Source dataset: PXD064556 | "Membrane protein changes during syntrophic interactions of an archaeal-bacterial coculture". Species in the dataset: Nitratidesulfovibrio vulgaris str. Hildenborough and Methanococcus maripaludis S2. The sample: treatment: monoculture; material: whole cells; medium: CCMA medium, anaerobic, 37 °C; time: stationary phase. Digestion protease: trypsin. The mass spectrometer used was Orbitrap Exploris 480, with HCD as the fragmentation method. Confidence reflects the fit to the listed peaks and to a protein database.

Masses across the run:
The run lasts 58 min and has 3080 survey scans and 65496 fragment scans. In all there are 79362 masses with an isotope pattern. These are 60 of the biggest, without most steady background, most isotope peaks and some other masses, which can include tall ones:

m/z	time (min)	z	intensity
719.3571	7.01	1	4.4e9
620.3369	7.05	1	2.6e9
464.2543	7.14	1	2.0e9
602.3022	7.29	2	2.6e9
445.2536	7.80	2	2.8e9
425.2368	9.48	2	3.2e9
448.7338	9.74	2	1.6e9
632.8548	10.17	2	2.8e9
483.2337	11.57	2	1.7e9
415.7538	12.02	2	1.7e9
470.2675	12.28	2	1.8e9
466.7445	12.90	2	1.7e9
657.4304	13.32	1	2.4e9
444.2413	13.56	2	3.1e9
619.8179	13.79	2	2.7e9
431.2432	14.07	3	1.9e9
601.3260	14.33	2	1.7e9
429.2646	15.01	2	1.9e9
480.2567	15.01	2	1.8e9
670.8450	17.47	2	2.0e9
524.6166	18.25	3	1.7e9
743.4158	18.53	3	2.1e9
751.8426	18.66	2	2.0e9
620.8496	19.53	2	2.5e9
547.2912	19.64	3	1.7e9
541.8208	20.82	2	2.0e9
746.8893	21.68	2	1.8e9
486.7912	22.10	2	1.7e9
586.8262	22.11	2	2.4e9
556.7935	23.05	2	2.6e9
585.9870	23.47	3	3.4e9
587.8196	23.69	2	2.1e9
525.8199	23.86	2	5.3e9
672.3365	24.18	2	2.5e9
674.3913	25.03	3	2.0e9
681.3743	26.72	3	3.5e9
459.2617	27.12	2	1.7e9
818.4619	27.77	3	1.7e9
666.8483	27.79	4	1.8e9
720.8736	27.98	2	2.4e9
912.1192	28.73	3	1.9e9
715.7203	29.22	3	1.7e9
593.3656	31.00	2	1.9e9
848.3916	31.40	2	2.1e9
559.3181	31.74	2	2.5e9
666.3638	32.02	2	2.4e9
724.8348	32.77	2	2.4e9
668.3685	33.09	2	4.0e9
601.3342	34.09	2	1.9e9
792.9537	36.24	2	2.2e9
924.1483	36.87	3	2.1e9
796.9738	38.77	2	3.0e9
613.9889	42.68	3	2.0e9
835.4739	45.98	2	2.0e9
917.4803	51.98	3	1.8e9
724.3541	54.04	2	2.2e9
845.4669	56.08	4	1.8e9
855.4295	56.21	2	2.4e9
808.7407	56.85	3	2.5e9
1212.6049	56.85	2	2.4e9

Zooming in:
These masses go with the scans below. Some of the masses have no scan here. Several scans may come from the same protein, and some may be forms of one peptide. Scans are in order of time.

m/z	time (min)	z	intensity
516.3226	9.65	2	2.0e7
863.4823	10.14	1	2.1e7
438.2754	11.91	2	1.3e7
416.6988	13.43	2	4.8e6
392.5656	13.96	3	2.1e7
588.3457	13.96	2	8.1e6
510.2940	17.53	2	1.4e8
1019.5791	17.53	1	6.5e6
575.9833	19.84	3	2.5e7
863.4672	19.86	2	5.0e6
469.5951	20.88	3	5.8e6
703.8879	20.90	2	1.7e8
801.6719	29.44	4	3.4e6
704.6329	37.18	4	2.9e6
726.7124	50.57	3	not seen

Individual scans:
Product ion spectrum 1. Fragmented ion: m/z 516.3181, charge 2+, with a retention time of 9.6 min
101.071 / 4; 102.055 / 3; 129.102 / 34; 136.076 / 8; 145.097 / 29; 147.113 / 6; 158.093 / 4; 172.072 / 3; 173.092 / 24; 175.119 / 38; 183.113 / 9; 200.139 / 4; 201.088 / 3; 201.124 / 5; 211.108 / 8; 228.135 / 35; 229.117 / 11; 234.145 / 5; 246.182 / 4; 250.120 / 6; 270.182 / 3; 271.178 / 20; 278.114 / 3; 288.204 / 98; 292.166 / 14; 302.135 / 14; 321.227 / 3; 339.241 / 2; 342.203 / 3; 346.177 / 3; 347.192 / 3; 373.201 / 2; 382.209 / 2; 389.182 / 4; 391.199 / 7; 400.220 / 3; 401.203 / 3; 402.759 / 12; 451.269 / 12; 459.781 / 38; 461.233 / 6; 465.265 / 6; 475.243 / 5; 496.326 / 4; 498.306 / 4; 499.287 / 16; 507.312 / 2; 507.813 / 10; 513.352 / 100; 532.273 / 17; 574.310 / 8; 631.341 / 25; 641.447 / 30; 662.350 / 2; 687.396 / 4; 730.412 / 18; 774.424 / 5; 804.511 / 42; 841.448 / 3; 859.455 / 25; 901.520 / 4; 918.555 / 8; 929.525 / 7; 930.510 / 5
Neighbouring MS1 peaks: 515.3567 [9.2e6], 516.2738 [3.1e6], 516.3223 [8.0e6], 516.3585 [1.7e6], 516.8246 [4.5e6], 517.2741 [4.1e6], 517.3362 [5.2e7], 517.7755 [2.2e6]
Labelled peaks:
* 175.12 = y1 +R
* 513.35 = y4 +PLK
* 641.45 = y5 +K
* 321.23 = y5^2
* 804.51 = y6 +Y
* 402.76 = y6^2
* 918.56 = y7 +N
* 459.78 = y7^2
* 228.14 = b2 +LN
* 391.20 = b3 +Y
* 158.09 = y1-NH3
* 496.33 = y4-NH3
* 901.52 = y7-NH3
* 451.27 = y7-NH3^2
* 211.11 = b2-NH3
* 200.14 = a2
* 507.81 = precursor-NH3^2
* 250.12 = internal-NY-CO
* 278.11 = internal-NY
* 292.17 = internal-YK
* 339.24 = internal-KPL
* 136.08 = immonium Y
Possible sequences:
- LNYKPLKR (90%)
From: Pyruvate oxidoreductase (Synthase) subunit beta (porB, Q6LX48)
Likely also present: TAEVVANAEK, charge 2, m/z 516.27; its peaks: y1 147.11, b2 173.09, b3 302.14, y3 347.19, b4 401.20, y4 461.23, y5 532.27, y6 631.34, y7 730.41, y8 859.46

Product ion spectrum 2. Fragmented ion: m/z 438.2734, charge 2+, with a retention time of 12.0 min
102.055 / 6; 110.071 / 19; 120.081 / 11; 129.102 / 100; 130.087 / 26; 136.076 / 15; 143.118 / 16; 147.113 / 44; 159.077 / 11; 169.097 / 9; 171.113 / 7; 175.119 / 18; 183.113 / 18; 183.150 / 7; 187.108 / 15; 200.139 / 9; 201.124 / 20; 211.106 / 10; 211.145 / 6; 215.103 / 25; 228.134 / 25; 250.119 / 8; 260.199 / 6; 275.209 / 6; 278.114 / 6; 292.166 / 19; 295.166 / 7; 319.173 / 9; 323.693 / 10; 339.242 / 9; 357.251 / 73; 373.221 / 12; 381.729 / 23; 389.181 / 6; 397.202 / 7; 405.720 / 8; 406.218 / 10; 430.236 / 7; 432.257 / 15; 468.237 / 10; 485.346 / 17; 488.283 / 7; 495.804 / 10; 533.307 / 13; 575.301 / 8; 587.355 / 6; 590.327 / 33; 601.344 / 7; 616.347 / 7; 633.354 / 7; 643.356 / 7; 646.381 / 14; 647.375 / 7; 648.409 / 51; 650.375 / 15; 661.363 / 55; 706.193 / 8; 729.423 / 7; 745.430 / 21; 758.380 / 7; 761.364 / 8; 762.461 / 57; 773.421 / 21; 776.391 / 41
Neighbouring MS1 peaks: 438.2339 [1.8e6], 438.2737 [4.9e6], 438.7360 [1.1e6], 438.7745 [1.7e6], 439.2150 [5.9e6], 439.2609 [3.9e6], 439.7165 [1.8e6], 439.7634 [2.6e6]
Against scan 1, this peptide measures about 156.09 Da lighter. Recurring here: scan 1's b2. Shifted by that mass, divided by the ion's charge: that scan's y5 to 485.35 (y4 here), y6 to 648.41 (y5 here), y7^2 to 381.73 (y6^2 here).
Labelled peaks:
* 147.11 = y1 +K
* 260.20 = y2 +L
* 357.25 = y3 +P
* 485.35 = y4 +K
* 648.41 = y5 +Y
* 381.73 = y6^2 +N
* 228.13 = b2 +LN
* 616.35 = b5 +YKP
* 129.10 = y1-H2O
* 130.09 = y1-NH3
* 339.24 = y3-H2O
* 745.43 = y6-NH3
* 373.22 = y6-NH3^2
* 211.11 = b2-NH3
* 200.14 = a2
* 136.08 = immonium Y
Possible sequences:
- LNYKPLK (99%)
From: Pyruvate oxidoreductase (Synthase) subunit beta (porB, Q6LX48)

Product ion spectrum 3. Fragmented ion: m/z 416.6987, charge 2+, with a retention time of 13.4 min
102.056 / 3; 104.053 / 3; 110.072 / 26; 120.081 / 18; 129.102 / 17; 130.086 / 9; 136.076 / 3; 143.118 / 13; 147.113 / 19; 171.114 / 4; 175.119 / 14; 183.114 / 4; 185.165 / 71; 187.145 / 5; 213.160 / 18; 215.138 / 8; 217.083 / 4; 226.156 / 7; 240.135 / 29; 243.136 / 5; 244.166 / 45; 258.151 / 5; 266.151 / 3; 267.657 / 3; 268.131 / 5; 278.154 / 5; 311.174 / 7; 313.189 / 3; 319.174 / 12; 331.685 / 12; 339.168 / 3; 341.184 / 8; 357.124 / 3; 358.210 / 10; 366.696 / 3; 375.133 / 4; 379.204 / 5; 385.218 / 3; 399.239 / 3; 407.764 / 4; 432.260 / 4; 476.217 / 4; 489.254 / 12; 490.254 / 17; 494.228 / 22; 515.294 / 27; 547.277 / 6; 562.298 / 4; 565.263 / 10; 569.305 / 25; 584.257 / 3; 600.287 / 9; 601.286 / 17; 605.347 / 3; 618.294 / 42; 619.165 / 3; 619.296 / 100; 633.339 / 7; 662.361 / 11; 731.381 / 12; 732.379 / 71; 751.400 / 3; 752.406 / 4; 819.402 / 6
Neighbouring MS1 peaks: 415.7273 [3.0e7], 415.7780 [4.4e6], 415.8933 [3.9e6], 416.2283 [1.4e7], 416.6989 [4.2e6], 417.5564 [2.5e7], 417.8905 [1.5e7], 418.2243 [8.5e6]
Labelled peaks: no ion series assigned
Possible sequences: none found

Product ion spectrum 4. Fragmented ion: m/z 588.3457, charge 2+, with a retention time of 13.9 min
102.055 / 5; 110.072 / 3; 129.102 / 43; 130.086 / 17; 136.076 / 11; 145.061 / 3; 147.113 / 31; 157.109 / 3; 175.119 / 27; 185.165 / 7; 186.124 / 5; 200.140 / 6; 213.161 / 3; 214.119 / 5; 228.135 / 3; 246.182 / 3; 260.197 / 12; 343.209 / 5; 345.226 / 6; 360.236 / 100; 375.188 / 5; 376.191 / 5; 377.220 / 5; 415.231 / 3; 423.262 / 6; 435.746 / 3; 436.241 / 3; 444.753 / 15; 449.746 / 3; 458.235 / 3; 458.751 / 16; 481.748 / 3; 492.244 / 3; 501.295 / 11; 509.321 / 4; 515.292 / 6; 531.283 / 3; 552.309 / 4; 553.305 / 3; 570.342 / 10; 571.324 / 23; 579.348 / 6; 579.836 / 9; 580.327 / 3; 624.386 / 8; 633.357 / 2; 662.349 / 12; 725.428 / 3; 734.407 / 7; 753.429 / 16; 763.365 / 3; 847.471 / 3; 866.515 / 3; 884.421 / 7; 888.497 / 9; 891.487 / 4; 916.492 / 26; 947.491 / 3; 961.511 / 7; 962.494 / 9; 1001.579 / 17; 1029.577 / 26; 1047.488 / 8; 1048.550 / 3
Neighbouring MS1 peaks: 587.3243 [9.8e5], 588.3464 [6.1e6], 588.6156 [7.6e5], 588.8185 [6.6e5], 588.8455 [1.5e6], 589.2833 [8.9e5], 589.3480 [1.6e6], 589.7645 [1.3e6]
Labelled peaks:
* 147.11 = y1 +K
* 260.20 = y2 +L
* 423.26 = y3 +Y
* 552.31 = y4 +E
* 891.49 = y7 +PIE
* 624.39 = b5
* 753.43 = b6 +E
* 377.22 = b6^2
* 916.49 = b7 +Y
* 458.75 = b7^2
* 1029.58 = b8 +L
* 515.29 = b8^2
* 129.10 = y1-H2O
* 130.09 = y1-NH3
* 1001.58 = y8-H2O
* 449.75 = b7-H2O^2
* 888.50 = a7
* 579.84 = precursor-NH3^2
* 102.06 = immonium E
* 136.08 = immonium Y
Possible sequences:
- RKPIEEYLK (99%)
From: Pyruvate oxidoreductase (Synthase) subunit beta (porB, Q6LX48)

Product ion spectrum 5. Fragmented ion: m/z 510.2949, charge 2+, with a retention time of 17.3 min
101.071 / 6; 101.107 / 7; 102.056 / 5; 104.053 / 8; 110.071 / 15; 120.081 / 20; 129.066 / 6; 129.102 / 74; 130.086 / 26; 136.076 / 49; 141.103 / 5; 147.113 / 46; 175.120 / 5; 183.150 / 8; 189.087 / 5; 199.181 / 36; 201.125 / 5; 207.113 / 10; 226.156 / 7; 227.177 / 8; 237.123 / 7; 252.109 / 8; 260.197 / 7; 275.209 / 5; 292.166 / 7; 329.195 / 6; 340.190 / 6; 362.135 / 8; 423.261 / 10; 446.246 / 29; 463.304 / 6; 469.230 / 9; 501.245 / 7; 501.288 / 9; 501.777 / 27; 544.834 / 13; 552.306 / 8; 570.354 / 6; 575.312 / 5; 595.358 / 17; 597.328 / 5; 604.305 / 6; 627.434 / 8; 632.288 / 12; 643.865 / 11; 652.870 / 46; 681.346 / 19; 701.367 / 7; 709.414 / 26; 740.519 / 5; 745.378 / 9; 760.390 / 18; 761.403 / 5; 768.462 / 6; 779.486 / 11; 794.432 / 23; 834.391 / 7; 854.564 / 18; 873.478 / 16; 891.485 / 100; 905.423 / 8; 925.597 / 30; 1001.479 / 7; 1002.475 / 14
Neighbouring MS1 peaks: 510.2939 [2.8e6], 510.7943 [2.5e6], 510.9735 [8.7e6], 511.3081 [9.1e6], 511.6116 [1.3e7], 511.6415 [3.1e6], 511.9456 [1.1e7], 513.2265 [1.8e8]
Against scan 4, the neutral mass is about 156.10 Da lighter. Shared peaks include scan 4's y1, y2, y3, y4 and y7. Moved by the same mass: scan 4's b6 to 597.33 (b5 here), b7 to 760.39 (b6 here), b8 to 873.48 (b7 here).
Labelled peaks:
* 147.11 = y1 +K
* 260.20 = y2 +L
* 423.26 = y3 +Y
* 552.31 = y4 +E
* 681.35 = y5 +E
* 794.43 = y6 +I
* 891.49 = y7 +P
* 446.25 = y7^2
* 226.16 = b2 +KP
* 597.33 = b5 +IEE
* 760.39 = b6 +Y
* 873.48 = b7 +L
* 129.10 = y1-H2O
* 130.09 = y1-NH3
* 101.11 = a1
* 501.29 = precursor-H2O^2
* 501.78 = precursor-NH3^2
* 340.19 = internal-PIE
* 469.23 = internal-PIEE
* 745.38 = internal-PIEEYL
* 102.06 = immonium E
* 136.08 = immonium Y
Possible sequences:
- KPIEEYLK (99%)
From: Pyruvate oxidoreductase (Synthase) subunit beta (porB, Q6LX48)

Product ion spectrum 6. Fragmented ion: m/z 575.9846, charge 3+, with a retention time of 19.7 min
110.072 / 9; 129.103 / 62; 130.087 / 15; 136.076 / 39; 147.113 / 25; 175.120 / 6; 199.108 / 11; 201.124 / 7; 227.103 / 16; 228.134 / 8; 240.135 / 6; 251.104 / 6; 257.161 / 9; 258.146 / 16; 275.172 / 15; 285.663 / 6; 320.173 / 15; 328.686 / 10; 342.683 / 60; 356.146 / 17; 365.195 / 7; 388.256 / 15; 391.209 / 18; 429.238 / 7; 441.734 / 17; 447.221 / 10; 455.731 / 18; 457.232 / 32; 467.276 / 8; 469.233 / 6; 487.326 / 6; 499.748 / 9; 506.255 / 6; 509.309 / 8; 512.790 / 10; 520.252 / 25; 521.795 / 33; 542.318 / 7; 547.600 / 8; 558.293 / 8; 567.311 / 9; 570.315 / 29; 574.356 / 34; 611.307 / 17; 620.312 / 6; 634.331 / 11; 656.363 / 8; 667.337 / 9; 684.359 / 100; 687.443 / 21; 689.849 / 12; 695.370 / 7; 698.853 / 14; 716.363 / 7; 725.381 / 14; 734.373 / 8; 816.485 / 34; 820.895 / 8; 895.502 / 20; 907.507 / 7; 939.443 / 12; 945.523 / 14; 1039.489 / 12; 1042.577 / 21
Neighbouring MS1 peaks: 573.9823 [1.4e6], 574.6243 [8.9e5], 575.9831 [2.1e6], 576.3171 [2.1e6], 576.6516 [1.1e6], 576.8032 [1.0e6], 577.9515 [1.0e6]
Labelled peaks:
* 147.11 = y1 +K
* 275.17 = y2 +Q
* 388.26 = y3 +I
* 487.33 = y4 +V
* 574.36 = y5 +S
* 687.44 = y6 +I
* 816.49 = y7 +E
* 945.52 = y8 +E
* 1042.58 = y9 +P
* 521.80 = y9^2
* 320.17 = b2 +YR
* 457.23 = b3 +H
* 570.32 = b4 +L
* 285.66 = b4^2
* 684.36 = b5 +N
* 342.68 = b5^2
* 391.21 = b6^2 +P
* 455.73 = b7^2 +E
* 1039.49 = b8 +E
* 520.25 = b8^2
* 620.31 = b10^2 +IS
* 129.10 = y1-H2O
* 130.09 = y1-NH3
* 257.16 = y2-H2O
* 258.15 = y2-NH3
* 512.79 = y9-H2O^2
* 695.37 = y12-NH3^2
* 667.34 = b5-NH3
* 447.22 = b7-NH3^2
* 611.31 = b10-H2O^2
* 429.24 = a3
* 542.32 = a4
* 656.36 = a5
* 199.11 = internal-PE-CO
* 201.12 = internal-IS
* 227.10 = internal-PE
* 228.13 = internal-LN
* 356.15 = internal-PEE
* 365.20 = internal-HLN
* 469.23 = internal-PEEI
* 110.07 = immonium H
* 136.08 = immonium Y
Possible sequences:
- YRHLNPEEISVIQK (99%)
From: Pyruvate oxidoreductase (Synthase) subunit beta (porB, Q6LX48)

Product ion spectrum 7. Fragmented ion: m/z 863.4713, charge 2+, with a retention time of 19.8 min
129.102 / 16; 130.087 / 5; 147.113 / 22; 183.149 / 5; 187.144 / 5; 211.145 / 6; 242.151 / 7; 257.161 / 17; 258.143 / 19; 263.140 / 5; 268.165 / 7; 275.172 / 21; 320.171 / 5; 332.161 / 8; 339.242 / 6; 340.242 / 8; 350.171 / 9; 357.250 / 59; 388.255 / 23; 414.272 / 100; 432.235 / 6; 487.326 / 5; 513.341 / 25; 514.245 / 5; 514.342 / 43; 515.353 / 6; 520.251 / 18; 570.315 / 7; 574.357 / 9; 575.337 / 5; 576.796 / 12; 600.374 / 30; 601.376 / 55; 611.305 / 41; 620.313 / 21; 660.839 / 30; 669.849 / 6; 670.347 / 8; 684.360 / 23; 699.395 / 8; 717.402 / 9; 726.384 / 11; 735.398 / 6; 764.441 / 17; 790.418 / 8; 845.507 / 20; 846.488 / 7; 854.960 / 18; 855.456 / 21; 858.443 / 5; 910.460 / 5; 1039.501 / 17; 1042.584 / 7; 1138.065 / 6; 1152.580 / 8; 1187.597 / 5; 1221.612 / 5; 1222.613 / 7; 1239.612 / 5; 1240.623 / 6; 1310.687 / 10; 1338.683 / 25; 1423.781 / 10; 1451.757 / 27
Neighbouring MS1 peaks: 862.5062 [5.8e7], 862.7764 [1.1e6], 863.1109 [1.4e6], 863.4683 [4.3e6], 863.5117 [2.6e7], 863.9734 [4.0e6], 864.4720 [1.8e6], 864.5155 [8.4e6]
The same neutral mass as scan 6, at another charge and at about the same time. Recurring here: that scan's b8^2, b10^2, y1, y2, y3, y4, y5 and y9.
Labelled peaks:
* 147.11 = y1 +K
* 275.17 = y2 +Q
* 388.26 = y3 +I
* 487.33 = y4 +V
* 574.36 = y5 +S
* 1042.58 = y9
* 320.17 = b2 +YR
* 570.32 = b4 +HL
* 684.36 = b5 +N
* 910.46 = b7 +PE
* 1039.50 = b8 +E
* 520.25 = b8^2
* 1152.58 = b9 +I
* 576.80 = b9^2
* 1239.61 = b10 +S
* 620.31 = b10^2
* 1338.68 = b11 +V
* 669.85 = b11^2
* 1451.76 = b12 +I
* 726.38 = b12^2
* 790.42 = b13^2 +Q
* 129.10 = y1-H2O
* 130.09 = y1-NH3
* 257.16 = y2-H2O
* 258.14 = y2-NH3
* 1221.61 = b10-H2O
* 611.31 = b10-H2O^2
* 660.84 = b11-H2O^2
* 1310.69 = a11
* 1423.78 = a12
* 854.96 = precursor-NH3^2
* 242.15 = internal-IQ
* 670.35 = b11^2+i
* 855.46 = precursor-NH3^2+i
* 1222.61 = b10-H2O+i
* 1240.62 = b10+i
Possible sequences:
- YRHLNPEEISVIQK (99%)
From: Pyruvate oxidoreductase (Synthase) subunit beta (porB, Q6LX48)

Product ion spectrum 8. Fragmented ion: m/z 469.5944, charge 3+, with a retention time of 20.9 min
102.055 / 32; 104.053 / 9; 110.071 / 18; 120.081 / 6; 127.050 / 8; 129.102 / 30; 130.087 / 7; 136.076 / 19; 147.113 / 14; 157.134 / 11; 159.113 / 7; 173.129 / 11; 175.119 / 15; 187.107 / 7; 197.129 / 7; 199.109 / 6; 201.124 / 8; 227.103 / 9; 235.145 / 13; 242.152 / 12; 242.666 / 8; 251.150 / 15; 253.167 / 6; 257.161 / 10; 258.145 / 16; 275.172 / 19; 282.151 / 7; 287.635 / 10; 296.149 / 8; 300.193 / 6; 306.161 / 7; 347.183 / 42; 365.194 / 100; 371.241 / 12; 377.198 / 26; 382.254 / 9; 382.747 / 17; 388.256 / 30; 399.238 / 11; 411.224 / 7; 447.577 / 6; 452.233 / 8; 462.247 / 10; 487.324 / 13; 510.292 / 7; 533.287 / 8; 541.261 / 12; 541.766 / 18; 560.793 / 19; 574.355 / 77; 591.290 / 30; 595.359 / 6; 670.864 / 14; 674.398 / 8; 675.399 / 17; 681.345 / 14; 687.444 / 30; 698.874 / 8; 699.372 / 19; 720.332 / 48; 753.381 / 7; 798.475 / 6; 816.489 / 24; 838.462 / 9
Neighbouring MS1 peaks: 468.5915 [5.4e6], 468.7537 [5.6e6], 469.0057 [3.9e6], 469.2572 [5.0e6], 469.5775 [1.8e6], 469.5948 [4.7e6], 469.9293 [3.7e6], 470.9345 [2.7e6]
Against scan 7, this peptide measures about 319.17 Da lighter. Recurring here: that scan's y1, y2, y3, y4 and y5. Moved by the same mass: scan 7's b4 to 251.15 (b2 here), b5 to 365.19 (b3 here), b7 to 591.29 (b5 here), b8 to 720.33 (b6 here).
Labelled peaks:
* 147.11 = y1 +K
* 275.17 = y2 +Q
* 388.26 = y3 +I
* 487.32 = y4 +V
* 574.36 = y5 +S
* 687.44 = y6 +I
* 816.49 = y7 +E
* 251.15 = b2 +HL
* 365.19 = b3 +N
* 462.25 = b4 +P
* 591.29 = b5 +E
* 296.15 = b5^2
* 720.33 = b6 +E
* 129.10 = y1-H2O
* 130.09 = y1-NH3
* 257.16 = y2-H2O
* 258.15 = y2-NH3
* 798.48 = y7-H2O
* 347.18 = b3-H2O
* 287.64 = b5-NH3^2
* 159.11 = internal-SV-CO
* 173.13 = internal-IS-CO
* 187.11 = internal-SV
* 199.11 = internal-PE-CO
* 201.12 = internal-IS
* 227.10 = internal-PE
* 242.15 = internal-IQ
* 300.19 = internal-ISV
* 102.06 = immonium E
* 110.07 = immonium H
Possible sequences:
- HLNPEEISVIQK (99%)
From: Pyruvate oxidoreductase (Synthase) subunit beta (porB, Q6LX48)

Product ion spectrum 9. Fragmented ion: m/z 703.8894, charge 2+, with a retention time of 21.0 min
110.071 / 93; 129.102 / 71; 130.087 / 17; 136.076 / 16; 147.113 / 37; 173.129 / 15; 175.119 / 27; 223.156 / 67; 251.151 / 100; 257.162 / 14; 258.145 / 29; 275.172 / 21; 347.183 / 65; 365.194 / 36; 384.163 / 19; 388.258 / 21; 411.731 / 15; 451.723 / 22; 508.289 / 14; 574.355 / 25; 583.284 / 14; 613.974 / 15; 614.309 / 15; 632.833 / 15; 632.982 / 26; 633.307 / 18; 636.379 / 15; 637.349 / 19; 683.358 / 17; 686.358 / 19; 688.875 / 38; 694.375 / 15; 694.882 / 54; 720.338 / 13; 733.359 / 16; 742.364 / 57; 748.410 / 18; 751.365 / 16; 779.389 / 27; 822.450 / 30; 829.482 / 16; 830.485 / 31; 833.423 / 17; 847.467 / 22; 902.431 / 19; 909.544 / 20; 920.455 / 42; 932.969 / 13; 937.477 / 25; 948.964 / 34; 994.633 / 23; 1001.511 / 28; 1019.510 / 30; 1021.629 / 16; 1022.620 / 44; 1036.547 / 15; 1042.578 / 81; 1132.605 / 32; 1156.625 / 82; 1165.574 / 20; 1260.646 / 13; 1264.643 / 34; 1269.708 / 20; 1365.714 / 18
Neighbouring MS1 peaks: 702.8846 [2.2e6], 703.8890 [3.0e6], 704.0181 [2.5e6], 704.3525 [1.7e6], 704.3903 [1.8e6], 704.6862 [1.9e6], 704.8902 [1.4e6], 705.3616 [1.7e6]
Same neutral mass as scan 8, in a different charge state and at about the same time. Shared peaks include scan 8's b2, b3, b6, y1, y2, y3 and y5.
Labelled peaks:
* 147.11 = y1 +K
* 275.17 = y2 +Q
* 388.26 = y3 +I
* 574.36 = y5 +SV
* 1042.58 = y9
* 1156.63 = y10 +N
* 1269.71 = y11 +L
* 251.15 = b2 +HL
* 365.19 = b3 +N
* 720.34 = b6 +PEE
* 833.42 = b7 +I
* 920.46 = b8 +S
* 1019.51 = b9 +V
* 1132.61 = b10 +I
* 1260.65 = b11 +Q
* 129.10 = y1-H2O
* 130.09 = y1-NH3
* 257.16 = y2-H2O
* 258.15 = y2-NH3
* 347.18 = b3-H2O
* 902.43 = b8-H2O
* 451.72 = b8-H2O^2
* 1001.51 = b9-H2O
* 223.16 = a2
* 694.88 = precursor-H2O^2
* 110.07 = immonium H
Possible sequences:
- HLNPEEISVIQK (99%)
From: Pyruvate oxidoreductase (Synthase) subunit beta (porB, Q6LX48)

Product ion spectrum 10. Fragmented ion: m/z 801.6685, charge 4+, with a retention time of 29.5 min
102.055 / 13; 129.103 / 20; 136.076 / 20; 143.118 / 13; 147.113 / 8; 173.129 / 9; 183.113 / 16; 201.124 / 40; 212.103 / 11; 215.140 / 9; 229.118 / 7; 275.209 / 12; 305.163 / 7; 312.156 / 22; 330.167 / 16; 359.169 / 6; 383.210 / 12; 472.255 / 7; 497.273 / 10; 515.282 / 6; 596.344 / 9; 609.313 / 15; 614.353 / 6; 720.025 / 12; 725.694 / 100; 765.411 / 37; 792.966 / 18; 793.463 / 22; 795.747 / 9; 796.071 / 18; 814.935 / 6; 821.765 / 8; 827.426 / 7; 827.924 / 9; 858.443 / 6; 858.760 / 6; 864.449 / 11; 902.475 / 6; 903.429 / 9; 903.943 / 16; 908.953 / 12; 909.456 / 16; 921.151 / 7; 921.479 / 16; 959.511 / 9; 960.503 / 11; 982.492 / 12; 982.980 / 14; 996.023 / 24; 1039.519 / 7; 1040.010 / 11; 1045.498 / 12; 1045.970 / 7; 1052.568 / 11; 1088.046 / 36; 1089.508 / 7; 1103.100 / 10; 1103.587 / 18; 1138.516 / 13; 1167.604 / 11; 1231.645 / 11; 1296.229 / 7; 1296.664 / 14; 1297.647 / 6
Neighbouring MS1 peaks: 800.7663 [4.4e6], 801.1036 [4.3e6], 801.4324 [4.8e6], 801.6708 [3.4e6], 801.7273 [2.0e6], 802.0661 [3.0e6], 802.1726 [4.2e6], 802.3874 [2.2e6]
Labelled peaks: no ion series assigned
Possible sequences: not identified

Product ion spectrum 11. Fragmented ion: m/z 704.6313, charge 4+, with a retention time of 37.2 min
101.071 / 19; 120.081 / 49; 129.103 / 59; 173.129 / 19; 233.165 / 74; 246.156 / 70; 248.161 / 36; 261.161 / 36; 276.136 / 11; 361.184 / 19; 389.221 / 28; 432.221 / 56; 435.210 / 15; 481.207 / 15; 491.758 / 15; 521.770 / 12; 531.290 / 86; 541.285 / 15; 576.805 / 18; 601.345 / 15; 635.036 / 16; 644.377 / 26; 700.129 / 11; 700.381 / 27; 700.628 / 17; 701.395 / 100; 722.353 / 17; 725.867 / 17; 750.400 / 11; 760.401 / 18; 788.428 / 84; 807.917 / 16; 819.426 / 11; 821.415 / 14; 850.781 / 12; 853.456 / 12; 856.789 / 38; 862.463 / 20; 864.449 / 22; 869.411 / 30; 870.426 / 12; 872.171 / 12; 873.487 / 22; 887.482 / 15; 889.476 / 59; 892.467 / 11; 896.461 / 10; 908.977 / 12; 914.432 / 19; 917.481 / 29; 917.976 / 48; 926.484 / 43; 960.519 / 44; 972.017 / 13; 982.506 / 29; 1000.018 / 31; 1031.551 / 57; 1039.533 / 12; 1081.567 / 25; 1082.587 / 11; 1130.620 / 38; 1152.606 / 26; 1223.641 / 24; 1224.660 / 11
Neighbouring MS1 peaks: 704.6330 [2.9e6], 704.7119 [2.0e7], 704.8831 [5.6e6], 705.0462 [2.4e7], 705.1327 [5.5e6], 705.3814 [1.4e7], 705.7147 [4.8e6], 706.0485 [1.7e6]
Labelled peaks: no ion series assigned
Possible sequences: not identified
Some peaks fit a peptide that may have been co-isolated: IFQIDDHIVAATSGLVADAR, charge 3, m/z 704.71; its peaks: y2 246.16, b2 261.16, y3 361.18, b3 389.22, y4 432.22, y5 531.29, y6 644.38, y7 701.40, y8 788.43, b7 869.41, y9 889.48, b8 982.51, y11 1031.55, b9 1081.57, y12 1130.62, b10 1152.61, b11 1223.64

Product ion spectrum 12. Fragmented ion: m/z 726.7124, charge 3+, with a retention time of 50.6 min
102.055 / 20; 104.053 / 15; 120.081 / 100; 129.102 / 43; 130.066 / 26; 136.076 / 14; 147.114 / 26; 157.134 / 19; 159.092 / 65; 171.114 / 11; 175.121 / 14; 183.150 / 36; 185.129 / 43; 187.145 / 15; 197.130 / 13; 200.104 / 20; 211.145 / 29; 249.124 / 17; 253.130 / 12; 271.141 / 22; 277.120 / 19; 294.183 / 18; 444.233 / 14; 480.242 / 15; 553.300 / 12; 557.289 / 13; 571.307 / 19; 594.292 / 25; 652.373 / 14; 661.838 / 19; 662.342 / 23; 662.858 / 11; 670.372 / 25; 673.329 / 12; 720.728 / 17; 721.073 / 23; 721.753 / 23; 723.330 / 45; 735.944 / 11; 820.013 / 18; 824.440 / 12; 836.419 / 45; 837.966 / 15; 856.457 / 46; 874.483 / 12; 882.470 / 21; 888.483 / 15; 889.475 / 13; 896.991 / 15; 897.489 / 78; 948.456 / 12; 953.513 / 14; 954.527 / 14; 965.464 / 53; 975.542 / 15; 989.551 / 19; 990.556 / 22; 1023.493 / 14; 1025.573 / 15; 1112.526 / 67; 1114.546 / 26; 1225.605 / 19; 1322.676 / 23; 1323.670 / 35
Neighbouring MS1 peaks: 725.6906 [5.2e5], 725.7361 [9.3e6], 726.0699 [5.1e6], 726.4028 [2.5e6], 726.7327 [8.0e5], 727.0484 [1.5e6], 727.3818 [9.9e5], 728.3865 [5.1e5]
Labelled peaks:
* 147.11 = y1 +K
* 294.18 = y2 +F
* 480.24 = y4 +GE
* 594.29 = y5 +N
* 723.33 = y6 +E
* 836.42 = y7 +I
* 965.46 = y8 +E
* 1112.53 = y9 +F
* 1225.61 = y10 +L
* 1322.68 = y11 +P
* 661.84 = y11^2
* 185.13 = b2 +LA
* 571.31 = b6
* 670.37 = b7 +V
* 856.46 = b8 +W
* 953.51 = b9 +P
* 129.10 = y1-H2O
* 553.30 = b6-H2O
* 652.37 = b7-H2O
* 157.13 = a2
* 171.11 = internal-AV
* 183.15 = internal-PL-CO
* 211.15 = internal-PL
* 249.12 = internal-FE-CO
* 277.12 = internal-FE
* 102.06 = immonium E
* 120.08 = immonium F
* 159.09 = immonium W
* 662.34 = y11^2+i
* 1323.67 = y11+i
Possible sequences:
- LAVETGVWPLFEIENGEFK (99%)
From: Pyruvate oxidoreductase (Synthase) subunit beta (porB, Q6LX48)

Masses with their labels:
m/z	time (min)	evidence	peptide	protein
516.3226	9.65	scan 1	LNYKPLKR	porB
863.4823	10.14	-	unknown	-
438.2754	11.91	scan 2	LNYKPLK	porB
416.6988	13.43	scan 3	unknown	-
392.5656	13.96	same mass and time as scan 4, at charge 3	RKPIEEYLK	porB
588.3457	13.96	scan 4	RKPIEEYLK	porB
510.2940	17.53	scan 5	KPIEEYLK	porB
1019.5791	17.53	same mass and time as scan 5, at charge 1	KPIEEYLK	porB
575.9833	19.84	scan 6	YRHLNPEEISVIQK	porB
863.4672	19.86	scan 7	YRHLNPEEISVIQK	porB
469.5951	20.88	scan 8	HLNPEEISVIQK	porB
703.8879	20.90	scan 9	HLNPEEISVIQK	porB
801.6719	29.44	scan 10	unknown	-
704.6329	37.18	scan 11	unknown	-
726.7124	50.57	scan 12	LAVETGVWPLFEIENGEFK	porB

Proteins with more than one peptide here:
- Scans 1, 2, 4, 5, 6, 7, 8, 9 and 12: 7 peptides of Pyruvate oxidoreductase (Synthase) subunit beta (porB, Q6LX48). These scans cover residues 235-269 and 274-287 of its 298 residues.